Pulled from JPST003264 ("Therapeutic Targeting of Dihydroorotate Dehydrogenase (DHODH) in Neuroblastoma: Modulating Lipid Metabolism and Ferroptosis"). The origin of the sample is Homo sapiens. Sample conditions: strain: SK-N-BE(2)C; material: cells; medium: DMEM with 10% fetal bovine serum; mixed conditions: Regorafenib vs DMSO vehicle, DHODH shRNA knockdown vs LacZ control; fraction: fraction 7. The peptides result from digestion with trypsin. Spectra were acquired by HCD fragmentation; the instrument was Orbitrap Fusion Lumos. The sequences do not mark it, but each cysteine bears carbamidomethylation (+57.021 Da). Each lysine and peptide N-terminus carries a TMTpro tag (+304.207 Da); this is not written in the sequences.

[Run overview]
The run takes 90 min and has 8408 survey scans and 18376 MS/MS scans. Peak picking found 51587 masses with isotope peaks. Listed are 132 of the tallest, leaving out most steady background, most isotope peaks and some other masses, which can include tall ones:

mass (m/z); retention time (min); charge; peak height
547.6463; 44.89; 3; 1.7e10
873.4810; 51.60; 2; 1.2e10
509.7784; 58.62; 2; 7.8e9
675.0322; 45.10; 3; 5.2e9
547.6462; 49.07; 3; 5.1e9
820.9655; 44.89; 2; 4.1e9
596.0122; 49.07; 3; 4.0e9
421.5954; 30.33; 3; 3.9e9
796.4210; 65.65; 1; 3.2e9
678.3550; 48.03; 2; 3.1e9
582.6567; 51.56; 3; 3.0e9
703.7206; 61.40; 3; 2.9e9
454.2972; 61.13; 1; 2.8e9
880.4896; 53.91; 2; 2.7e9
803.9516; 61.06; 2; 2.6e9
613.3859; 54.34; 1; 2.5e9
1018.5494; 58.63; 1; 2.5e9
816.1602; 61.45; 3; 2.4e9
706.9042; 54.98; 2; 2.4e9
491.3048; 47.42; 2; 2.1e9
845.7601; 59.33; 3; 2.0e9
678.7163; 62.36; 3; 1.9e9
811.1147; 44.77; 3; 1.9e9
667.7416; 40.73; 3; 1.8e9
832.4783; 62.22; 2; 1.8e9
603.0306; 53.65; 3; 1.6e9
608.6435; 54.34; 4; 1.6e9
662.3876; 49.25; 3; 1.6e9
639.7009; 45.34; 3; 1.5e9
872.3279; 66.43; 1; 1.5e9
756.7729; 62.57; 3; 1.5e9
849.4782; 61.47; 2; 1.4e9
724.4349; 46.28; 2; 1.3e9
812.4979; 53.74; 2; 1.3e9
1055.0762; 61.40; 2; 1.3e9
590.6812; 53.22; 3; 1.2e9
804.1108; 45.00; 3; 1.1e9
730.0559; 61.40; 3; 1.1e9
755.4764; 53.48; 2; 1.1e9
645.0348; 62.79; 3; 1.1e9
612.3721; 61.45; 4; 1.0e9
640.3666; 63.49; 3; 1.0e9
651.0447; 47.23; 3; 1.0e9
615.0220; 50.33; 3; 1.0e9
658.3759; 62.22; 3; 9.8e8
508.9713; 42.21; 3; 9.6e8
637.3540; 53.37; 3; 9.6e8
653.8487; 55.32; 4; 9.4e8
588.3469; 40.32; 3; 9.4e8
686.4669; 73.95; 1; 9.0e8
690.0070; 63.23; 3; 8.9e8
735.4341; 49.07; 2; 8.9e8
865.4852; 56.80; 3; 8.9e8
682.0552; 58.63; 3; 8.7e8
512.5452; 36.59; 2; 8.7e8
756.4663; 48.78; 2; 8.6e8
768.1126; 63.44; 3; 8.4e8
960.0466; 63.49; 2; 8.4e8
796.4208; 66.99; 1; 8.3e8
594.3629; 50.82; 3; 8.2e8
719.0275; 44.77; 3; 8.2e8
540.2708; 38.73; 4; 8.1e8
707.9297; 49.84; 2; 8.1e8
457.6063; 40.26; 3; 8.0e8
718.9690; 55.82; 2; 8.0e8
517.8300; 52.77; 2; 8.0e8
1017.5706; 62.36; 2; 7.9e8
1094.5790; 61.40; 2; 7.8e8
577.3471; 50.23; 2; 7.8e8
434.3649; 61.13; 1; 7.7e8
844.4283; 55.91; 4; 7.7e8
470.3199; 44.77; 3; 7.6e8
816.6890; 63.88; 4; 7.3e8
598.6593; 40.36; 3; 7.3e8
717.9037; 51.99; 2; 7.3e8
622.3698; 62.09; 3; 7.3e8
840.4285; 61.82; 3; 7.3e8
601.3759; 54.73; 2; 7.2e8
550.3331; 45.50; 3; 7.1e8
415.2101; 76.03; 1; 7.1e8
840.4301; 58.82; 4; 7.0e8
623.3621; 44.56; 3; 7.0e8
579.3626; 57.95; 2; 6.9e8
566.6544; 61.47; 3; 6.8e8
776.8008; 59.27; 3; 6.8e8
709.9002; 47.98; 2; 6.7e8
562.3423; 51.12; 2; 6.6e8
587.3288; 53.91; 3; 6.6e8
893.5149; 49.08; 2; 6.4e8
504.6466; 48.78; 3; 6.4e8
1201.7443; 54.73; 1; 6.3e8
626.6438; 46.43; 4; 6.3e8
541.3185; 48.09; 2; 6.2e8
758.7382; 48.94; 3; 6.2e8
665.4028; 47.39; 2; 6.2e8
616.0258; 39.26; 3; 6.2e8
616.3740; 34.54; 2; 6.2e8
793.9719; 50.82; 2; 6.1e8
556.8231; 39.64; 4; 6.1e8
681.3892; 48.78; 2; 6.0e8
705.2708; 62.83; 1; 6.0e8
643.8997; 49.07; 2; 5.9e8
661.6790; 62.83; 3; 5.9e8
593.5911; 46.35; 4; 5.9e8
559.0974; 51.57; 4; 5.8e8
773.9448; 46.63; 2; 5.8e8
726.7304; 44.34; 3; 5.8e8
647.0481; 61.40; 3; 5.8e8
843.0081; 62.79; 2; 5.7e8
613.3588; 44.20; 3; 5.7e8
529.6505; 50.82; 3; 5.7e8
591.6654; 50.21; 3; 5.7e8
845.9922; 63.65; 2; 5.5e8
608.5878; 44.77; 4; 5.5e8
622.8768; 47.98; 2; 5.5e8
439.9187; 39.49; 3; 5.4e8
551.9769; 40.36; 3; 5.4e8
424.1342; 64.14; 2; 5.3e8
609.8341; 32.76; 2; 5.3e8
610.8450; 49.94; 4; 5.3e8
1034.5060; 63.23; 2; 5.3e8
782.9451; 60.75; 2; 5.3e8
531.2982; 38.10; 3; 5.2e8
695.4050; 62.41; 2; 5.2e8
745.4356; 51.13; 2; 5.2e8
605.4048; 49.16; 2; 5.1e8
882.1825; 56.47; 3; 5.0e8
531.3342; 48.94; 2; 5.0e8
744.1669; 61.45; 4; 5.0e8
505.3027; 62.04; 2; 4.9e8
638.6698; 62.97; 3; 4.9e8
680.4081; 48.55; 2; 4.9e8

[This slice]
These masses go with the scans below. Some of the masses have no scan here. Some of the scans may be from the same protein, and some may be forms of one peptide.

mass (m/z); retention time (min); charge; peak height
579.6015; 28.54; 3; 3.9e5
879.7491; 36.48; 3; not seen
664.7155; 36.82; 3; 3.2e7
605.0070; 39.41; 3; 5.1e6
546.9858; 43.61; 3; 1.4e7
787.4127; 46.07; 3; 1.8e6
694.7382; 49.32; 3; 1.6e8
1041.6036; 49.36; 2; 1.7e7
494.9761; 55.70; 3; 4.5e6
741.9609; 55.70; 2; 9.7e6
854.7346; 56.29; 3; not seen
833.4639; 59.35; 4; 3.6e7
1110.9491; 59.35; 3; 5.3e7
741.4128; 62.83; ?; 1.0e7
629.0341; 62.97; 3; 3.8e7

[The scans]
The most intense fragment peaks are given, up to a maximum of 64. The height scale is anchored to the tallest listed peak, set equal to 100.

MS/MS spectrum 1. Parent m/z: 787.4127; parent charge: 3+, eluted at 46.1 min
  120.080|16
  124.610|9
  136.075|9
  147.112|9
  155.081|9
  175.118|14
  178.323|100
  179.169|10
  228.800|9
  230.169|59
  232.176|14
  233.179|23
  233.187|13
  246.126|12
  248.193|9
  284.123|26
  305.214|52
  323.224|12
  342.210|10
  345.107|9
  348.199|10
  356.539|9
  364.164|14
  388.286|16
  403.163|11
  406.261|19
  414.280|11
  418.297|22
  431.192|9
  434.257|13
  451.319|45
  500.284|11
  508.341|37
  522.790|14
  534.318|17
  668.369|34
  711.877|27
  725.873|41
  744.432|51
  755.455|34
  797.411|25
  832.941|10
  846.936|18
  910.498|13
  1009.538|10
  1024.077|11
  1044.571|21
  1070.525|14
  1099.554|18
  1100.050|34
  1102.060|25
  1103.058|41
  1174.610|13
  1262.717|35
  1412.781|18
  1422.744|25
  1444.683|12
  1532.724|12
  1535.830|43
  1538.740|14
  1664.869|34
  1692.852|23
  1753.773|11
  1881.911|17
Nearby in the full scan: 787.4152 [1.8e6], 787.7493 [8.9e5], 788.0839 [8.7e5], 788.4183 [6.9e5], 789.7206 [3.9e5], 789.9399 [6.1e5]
Assigned peaks: 451.319 y1 +K, 508.341 y2 +G, 668.369 y3 +C, 797.411 y4 +E, 910.498 y5 +I, 1070.525 y6 +C, 406.261 b1 +T, 534.318 b2 +Q, 1044.571 b7, 522.790 b7++, 725.873 b10++ +FVC, 1692.852 b12 +IE, 846.936 b12++, 744.432 b4-NH3, 1174.610 b8-NH3, 1664.869 a12, 284.123 int(PGE), 403.163 int(CIE), 431.192 int(PGEF), 120.080 immonium F, 305.214 whole tag
Best candidate: TQARPGEFVCIECGK
ID confidence: confident

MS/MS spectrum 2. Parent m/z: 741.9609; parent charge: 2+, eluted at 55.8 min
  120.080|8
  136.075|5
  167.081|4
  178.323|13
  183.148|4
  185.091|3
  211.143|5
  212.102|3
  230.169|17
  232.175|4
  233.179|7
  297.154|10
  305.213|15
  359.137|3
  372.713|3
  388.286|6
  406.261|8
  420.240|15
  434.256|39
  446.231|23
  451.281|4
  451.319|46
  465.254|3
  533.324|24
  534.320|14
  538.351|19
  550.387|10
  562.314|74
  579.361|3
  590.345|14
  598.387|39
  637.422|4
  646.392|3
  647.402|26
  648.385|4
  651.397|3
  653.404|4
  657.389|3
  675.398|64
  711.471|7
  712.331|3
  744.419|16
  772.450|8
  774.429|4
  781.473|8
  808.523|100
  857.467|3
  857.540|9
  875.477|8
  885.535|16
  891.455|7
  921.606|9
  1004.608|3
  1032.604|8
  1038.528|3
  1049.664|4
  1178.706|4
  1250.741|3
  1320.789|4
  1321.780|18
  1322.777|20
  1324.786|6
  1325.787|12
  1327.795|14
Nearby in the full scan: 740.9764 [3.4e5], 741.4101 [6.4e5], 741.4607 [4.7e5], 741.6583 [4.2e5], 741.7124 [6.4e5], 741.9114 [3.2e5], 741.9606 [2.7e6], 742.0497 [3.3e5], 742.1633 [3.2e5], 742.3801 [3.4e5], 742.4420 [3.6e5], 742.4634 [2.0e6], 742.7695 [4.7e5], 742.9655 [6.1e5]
Assigned peaks: 451.319 y1 +K, 598.387 y2 +F, 711.471 y3 +I, 808.523 y4 +P, 921.606 y5 +L, 1049.664 y6 +Q, 434.256 b1 +E, 562.314 b2 +Q, 675.398 b3 +L, 772.450 b4 +P, 885.535 b5 +I, 1032.604 b6 +F, 657.389 b3-H2O, 406.261 a1, 534.320 a2, 647.402 a3, 857.540 a5, 1004.608 a6, 183.148 int(LP-CO), 211.143 int(LP), 120.080 immonium F, 305.213 whole tag
Best candidate: EQLPIFK
ID confidence: confident

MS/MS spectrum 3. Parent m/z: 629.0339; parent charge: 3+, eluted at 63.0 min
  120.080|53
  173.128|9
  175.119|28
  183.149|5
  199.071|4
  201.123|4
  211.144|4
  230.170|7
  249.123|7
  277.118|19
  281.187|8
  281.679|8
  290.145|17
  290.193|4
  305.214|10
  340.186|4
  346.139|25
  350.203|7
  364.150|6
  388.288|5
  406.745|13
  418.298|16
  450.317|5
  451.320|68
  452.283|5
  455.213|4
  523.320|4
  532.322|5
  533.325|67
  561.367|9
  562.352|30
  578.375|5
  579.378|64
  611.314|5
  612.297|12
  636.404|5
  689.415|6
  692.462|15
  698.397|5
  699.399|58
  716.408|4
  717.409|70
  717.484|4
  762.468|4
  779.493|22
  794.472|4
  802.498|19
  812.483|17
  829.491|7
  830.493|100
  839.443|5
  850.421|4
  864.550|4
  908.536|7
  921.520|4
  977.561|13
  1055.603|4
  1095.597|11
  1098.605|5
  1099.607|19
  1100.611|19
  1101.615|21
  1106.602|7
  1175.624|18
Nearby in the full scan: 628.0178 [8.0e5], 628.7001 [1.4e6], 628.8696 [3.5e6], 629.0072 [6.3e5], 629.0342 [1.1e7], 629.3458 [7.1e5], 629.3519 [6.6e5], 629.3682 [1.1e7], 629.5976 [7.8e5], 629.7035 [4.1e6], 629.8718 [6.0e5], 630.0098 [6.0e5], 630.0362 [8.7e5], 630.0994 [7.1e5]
Assigned peaks: 451.320 y1 +K, 579.378 y2 +Q, 290.193 y2++, 692.462 y3 +L, 779.493 y4 +S, 908.536 y5 +E, 1055.603 y6 +F, 418.298 b1 +L, 533.325 b2 +D, 717.409 b4 +PS, 830.493 b5 +I, 977.561 b6 +F, 1106.602 b7 +E, 561.367 y2-H2O, 562.352 y2-NH3, 281.679 y2-NH3++, 762.468 y4-NH3, 699.399 b4-H2O, 812.483 b5-H2O, 1175.624 b8-H2O, 689.415 a4, 802.498 a5, 173.128 int(SI-CO), 201.123 int(SI), 249.123 int(FE-CO), 277.118 int(FE), 346.139 int(FES-H2O), 364.150 int(FES), 120.080 immonium F, 305.214 whole tag
Best candidate: LDPSIFESLQK
ID confidence: confident

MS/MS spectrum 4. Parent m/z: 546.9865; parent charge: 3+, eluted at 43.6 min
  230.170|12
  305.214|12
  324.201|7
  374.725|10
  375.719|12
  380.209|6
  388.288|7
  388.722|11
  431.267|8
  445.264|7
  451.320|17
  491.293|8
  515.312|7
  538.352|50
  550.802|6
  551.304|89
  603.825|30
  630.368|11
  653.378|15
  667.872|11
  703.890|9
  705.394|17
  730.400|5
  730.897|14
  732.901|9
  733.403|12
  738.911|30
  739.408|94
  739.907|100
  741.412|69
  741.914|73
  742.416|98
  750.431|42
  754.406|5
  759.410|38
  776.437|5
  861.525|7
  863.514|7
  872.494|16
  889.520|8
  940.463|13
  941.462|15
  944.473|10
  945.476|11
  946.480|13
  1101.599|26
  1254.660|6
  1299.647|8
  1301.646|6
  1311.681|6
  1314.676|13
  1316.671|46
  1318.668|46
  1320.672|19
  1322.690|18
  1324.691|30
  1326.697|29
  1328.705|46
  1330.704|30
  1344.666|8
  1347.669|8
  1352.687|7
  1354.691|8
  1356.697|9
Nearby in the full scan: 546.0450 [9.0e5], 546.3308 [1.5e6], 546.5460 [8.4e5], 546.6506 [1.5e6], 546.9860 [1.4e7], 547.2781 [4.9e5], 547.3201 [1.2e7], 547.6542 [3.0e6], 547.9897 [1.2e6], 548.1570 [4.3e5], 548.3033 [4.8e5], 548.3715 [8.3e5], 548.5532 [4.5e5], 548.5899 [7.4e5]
Assigned peaks: 451.320 y1 +K, 538.352 y2 +S, 653.378 y3 +D, 750.431 y4 +P, 375.719 y4++, 863.514 y5 +L, 491.293 b1 +W, 324.201 b2++ +R, 776.437 b3 +E, 388.722 b3++, 889.520 b4 +L, 445.264 b4++, 1101.599 b6 +PD, 551.304 b6++, 733.403 y4-NH3, 630.368 b2-NH3, 759.410 b3-NH3, 380.209 b3-NH3++, 872.494 b4-NH3, 861.525 a4, 305.214 whole tag
Best candidate: WRELPDSK
ID confidence: confident

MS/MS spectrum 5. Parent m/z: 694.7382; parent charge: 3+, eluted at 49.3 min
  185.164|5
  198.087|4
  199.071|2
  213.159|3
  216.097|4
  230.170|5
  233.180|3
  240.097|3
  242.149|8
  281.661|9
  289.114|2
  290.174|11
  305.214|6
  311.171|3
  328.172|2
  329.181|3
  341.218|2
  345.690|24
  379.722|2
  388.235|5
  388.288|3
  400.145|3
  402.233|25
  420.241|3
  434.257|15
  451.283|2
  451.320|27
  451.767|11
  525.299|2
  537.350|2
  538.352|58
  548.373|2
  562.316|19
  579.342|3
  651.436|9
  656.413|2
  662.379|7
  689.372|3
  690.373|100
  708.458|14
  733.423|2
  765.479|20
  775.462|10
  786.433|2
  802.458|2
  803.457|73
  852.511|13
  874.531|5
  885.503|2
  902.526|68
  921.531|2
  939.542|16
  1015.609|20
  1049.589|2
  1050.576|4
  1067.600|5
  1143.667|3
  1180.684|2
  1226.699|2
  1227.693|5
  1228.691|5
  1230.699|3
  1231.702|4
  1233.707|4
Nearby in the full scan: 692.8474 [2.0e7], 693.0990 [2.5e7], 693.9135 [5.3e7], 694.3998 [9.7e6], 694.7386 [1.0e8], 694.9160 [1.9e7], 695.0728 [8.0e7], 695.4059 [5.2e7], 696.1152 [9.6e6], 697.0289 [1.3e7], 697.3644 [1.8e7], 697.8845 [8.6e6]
Assigned peaks: 451.320 y1 +K, 538.352 y2 +S, 651.436 y3 +L, 708.458 y4 +G, 765.479 y5 +G, 852.511 y6 +S, 939.542 y7 +S, 1067.600 y8 +Q, 1180.684 y9 +I, 434.257 b1 +E, 562.316 b2 +Q, 690.373 b3 +Q, 803.457 b4 +I, 902.526 b5 +V, 1015.609 b6 +I, 1143.667 b7 +Q, 1230.699 b8 +S, 921.531 y7-H2O, 1049.589 y8-H2O, 1050.576 y8-NH3, 525.299 y8-H2O++, 786.433 b4-NH3, 885.503 b5-NH3, 662.379 a3, 775.462 a4, 874.531 a5, 185.164 int(IV-CO), 198.087 int(QS-H2O), 213.159 int(IV), 216.097 int(QS), 242.149 int(QI), 289.114 int(SSGG), 311.171 int(IQS-H2O), 329.181 int(IQS), 341.218 int(QIV), 305.214 whole tag, 1231.702 b8 isotope
Best candidate: EQQIVIQSSGGLSK
ID confidence: confident

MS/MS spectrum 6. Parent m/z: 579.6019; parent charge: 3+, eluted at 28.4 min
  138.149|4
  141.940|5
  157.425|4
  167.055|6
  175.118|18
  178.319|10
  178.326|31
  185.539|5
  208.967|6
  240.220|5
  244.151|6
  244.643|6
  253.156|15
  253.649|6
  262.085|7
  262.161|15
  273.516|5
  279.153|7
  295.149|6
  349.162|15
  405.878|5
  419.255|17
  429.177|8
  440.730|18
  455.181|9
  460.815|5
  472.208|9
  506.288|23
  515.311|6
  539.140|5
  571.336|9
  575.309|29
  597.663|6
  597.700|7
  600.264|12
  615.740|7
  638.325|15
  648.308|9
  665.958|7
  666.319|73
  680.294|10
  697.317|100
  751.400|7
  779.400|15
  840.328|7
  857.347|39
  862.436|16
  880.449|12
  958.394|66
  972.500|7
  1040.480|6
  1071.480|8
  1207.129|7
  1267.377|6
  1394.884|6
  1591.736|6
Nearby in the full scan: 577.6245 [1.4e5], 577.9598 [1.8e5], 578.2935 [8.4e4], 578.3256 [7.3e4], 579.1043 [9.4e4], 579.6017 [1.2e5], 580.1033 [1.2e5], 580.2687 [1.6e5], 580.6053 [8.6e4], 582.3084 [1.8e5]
Assigned peaks: 175.118 y1 +R, 472.208 y3 +CH, 600.264 y4 +Q, 697.317 y5 +P, 349.162 y5++, 857.347 y6 +C, 429.177 y6++, 958.394 y7 +T, 1071.480 y8 +I, 419.255 b1 +N, 506.288 b2 +S, 666.319 b3 +C, 779.400 b4 +I, 880.449 b5 +T, 1040.480 b6 +C, 295.149 y2-NH3, 455.181 y3-NH3, 680.294 y5-NH3, 840.328 y6-NH3, 648.308 b3-H2O, 862.436 b5-H2O, 638.325 a3, 262.085 int(TC)
Best candidate: NSCITCPQCHR
ID confidence: confident

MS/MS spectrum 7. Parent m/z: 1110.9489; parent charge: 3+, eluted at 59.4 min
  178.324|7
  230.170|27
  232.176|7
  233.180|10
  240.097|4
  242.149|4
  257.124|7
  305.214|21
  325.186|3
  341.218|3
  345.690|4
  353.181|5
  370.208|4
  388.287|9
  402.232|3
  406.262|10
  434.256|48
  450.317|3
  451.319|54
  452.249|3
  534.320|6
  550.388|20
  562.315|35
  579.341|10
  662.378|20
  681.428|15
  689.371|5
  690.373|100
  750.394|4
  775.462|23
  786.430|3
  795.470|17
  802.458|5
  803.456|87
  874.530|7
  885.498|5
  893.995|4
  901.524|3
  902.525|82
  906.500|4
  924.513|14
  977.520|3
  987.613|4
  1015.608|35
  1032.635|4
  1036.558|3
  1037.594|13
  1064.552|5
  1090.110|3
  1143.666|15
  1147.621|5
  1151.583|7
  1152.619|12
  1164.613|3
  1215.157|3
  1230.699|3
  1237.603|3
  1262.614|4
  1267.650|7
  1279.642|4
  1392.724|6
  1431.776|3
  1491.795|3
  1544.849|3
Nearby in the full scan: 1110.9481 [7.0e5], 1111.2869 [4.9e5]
Against scan 5, the neutral mass is about 1248.63 Da heavier. Shared peaks include scan 5's b2, b3, b4, b5, b6, b7, b8 and y1.
Assigned peaks: 451.319 y1 +K, 550.388 y2 +V, 681.428 y3 +M, 341.218 y3++, 795.470 y4 +N, 924.513 y5 +E, 1037.594 y6 +I, 1152.619 y7 +D, 1267.650 y8 +D, 893.995 y10++ +SK, 1215.157 y17++, 434.256 b1 +E, 562.315 b2 +Q, 690.373 b3 +Q, 803.456 b4 +I, 902.525 b5 +V, 1015.608 b6 +I, 1143.666 b7 +Q, 1230.699 b8 +S, 1431.776 b11 +SGG, 1544.849 b12 +L, 1090.110 b15++ +SKD, 1147.621 b16++ +D, 906.500 y5-H2O, 786.430 b4-NH3, 885.498 b5-NH3, 406.262 a1, 534.320 a2, 662.378 a3, 775.462 a4, 874.530 a5, 987.613 a6, 242.149 int(QI), 257.124 int(QQ), 370.208 int(QQI), 750.394 int(SKDD), 305.214 whole tag
Best candidate: EQQIVIQSSGGLSKDDIENMVK
ID confidence: confident

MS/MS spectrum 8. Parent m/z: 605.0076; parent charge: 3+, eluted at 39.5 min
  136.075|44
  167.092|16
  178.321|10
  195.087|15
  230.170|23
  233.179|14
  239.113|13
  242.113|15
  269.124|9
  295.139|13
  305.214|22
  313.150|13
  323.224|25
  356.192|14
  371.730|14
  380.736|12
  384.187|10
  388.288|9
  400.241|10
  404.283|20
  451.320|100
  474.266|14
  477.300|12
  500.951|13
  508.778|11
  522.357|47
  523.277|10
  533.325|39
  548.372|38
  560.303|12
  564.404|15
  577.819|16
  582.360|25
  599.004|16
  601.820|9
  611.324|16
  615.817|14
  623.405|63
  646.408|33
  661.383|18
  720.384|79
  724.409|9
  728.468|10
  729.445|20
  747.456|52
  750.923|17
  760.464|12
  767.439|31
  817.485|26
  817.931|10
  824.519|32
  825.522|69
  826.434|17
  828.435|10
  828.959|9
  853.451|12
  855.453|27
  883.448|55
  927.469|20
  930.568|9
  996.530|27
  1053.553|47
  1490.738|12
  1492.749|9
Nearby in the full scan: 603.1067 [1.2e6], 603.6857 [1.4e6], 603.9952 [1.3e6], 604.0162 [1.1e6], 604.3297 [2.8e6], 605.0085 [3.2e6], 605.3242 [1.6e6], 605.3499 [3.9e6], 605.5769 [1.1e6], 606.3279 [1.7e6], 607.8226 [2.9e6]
Assigned peaks: 451.320 y1 +K, 522.357 y2 +A, 623.405 y3 +T, 760.464 y4 +H, 380.736 y4++, 817.485 y5 +G, 930.568 y6 +L, 477.300 b2 +TA, 720.384 b4 +EN, 883.448 b5 +Y, 996.530 b6 +L, 1053.553 b7 +G, 371.730 y4-H2O++, 400.241 y5-H2O++, 855.453 a5, 599.004 prec-H2O+++, 136.075 immonium Y, 305.214 whole tag
Best candidate: TAENYLGHTAK
ID confidence: confident

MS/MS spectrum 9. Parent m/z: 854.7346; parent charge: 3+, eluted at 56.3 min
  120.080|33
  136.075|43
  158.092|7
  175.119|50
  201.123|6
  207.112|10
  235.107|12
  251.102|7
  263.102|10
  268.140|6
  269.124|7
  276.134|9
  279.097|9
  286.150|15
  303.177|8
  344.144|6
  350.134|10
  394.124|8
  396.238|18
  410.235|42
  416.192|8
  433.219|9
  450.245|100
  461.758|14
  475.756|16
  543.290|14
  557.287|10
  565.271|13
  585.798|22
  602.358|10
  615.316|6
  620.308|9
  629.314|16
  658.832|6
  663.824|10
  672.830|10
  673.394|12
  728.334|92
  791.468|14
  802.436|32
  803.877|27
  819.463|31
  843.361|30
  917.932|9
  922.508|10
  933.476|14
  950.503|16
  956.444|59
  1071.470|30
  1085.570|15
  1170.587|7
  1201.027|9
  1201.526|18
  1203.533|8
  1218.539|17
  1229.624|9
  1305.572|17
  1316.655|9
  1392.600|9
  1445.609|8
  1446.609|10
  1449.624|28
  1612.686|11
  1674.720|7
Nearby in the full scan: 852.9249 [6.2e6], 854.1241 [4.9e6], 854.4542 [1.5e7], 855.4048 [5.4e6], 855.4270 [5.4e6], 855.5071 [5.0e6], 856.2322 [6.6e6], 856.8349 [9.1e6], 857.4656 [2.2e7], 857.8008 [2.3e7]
Assigned peaks: 175.119 y1 +R, 303.177 y2 +Q, 450.245 y3 +F, 565.271 y4 +D, 728.334 y5 +Y, 843.361 y6 +D, 956.444 y7 +L, 1071.470 y8 +D, 1218.539 y9 +F, 1305.572 y10 +S, 1392.600 y11 +S, 1449.624 y12 +G, 1612.686 y13 +Y, 819.463 b5, 410.235 b5++, 950.503 b6 +M, 475.756 b6++, 557.287 b7++ +Y, 1170.587 b8 +G, 585.798 b8++, 629.314 b9++ +S, 672.830 b10++ +S, 803.877 b12++ +FD, 917.932 b14++ +LD, 158.092 y1-NH3, 286.150 y2-NH3, 433.219 y3-NH3, 602.358 b3-NH3, 673.394 b4-NH3, 802.436 b5-NH3, 933.476 b6-NH3, 620.308 b9-H2O++, 663.824 b10-H2O++, 791.468 a5, 922.508 a6, 207.112 int(SF-CO), 235.107 int(SF), 251.102 int(DY-CO), 263.102 int(FD), 276.134 int(FQ), 279.097 int(DY), 344.144 int(DLD), 350.134 int(SFD), 394.124 int(DYD), 120.080 immonium F, 136.075 immonium Y
Best candidate: RSAAEMYGSSFDLDYDFQR
ID confidence: confident

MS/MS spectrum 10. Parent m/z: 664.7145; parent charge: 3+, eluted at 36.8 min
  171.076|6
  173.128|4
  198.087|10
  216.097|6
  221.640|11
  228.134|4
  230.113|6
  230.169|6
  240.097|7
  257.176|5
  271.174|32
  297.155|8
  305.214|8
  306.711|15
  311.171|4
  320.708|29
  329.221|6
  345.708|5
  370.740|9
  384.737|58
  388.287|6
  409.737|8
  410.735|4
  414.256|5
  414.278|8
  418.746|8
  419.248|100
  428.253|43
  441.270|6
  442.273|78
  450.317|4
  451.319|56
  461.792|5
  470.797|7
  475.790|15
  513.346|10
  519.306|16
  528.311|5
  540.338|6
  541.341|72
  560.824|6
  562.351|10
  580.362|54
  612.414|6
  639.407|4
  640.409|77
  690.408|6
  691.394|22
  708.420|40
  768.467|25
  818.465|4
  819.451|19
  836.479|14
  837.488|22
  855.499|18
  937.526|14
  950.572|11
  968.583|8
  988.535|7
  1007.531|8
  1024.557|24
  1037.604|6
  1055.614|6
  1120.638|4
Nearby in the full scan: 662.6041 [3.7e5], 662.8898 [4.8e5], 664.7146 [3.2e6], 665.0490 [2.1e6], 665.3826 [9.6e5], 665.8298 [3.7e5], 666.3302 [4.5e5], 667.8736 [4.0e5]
Assigned peaks: 451.319 y1 +K, 580.362 y2 +E, 708.420 y3 +Q, 836.479 y4 +Q, 418.746 y4++, 937.526 y5 +T, 1024.557 y6 +S, 442.273 b1 +H, 221.640 b1++, 541.341 b2 +V, 271.174 b2++, 640.409 b3 +V, 320.708 b3++, 768.467 b4 +Q, 384.737 b4++, 855.499 b5 +S, 428.253 b5++, 968.583 b6 +I, 1055.614 b7 +S, 528.311 b7++, 562.351 y2-H2O, 690.408 y3-H2O, 691.394 y3-NH3, 345.708 y3-H2O++, 818.465 y4-H2O, 819.451 y4-NH3, 409.737 y4-H2O++, 1007.531 y6-NH3, 837.488 b5-H2O, 419.248 b5-H2O++, 950.572 b6-H2O, 475.790 b6-H2O++, 1037.604 b7-H2O, 519.306 b7-H2O++, 414.278 a1, 513.346 a2, 612.414 a3, 198.087 int(QS-H2O), 216.097 int(QS), 228.134 int(VQ), 230.113 int(TQ), 305.214 whole tag
Best candidate: HVVQSISTQQEK
ID confidence: confident

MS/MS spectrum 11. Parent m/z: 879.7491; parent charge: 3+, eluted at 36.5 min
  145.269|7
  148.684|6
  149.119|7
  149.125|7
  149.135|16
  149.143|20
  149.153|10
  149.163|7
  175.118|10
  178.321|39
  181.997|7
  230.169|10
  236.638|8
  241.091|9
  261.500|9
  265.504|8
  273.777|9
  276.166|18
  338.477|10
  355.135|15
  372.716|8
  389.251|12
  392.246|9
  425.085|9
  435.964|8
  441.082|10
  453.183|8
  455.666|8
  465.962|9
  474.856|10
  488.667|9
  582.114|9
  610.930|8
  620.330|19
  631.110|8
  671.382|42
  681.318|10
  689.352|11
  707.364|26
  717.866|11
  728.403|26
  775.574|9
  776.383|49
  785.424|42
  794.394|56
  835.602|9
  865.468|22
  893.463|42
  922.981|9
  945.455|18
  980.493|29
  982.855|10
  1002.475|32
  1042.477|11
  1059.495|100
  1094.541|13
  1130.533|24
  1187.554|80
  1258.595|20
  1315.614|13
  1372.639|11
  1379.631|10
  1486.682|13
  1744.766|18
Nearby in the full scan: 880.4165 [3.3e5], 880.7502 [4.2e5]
Assigned peaks: 175.118 y1 +R, 276.166 y2 +T, 389.251 y3 +L, 671.382 y7, 728.403 y8 +G, 785.424 y9 +G, 945.455 y10 +C, 1002.475 y11 +G, 1059.495 y12 +G, 1130.533 y13 +A, 1187.554 y14 +G, 1258.595 y15 +A, 1315.614 y16 +G, 1372.639 y17 +G, 1486.682 y19 +GG, 1744.766 y23, 392.246 b1 +S, 620.330 b5, 707.364 b6 +S, 794.394 b7 +S, 893.463 b8 +V, 980.493 b9 +S, 1094.541 b11 +GG, 1379.631 b16, 1042.477 y12-NH3, 689.352 b6-H2O, 776.383 b7-H2O, 865.468 a8
Best candidate: SGGGGSSVSGGGGGGGAGAGGCGGPGGALTR
ID confidence: confident

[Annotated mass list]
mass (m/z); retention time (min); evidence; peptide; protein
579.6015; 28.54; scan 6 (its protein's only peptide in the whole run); NSCITCPQCHR; TRIM9 (rests on one peptide)
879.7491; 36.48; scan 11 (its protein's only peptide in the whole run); SGGGGSSVSGGGGGGGAGAGGCGGPGGALTR; MPND (rests on one peptide)
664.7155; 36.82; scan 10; HVVQSISTQQEK; ATP5PB
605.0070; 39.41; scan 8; TAENYLGHTAK; HSPA9
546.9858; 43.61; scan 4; WRELPDSK; TFAM
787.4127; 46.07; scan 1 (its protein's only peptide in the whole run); TQARPGEFVCIECGK; ZNF516 (rests on one peptide)
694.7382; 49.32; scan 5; EQQIVIQSSGGLSK; HSPA9
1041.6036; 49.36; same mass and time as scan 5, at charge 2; EQQIVIQSSGGLSK; HSPA9
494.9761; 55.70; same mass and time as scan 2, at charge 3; EQLPIFK; TFAM
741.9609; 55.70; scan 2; EQLPIFK; TFAM
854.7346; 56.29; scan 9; RSAAEMYGSSFDLDYDFQR; a variant or close relative of HNRNPC
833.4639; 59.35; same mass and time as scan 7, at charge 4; EQQIVIQSSGGLSKDDIENMVK; HSPA9
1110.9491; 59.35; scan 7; EQQIVIQSSGGLSKDDIENMVK; HSPA9
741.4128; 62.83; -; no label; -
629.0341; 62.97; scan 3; LDPSIFESLQK; RUVBL1

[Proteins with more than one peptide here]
- Scans 2 and 4: 2 peptides of Transcription factor A, mitochondrial (TFAM, Q00059). These scans cover residues 63-69 and 88-95 of its 246 residues.
- Scans 5, 7 and 8: 3 peptides of Stress-70 protein, mitochondrial (HSPA9, P38646). These scans cover residues 177-187 and 542-563 of its 679 residues.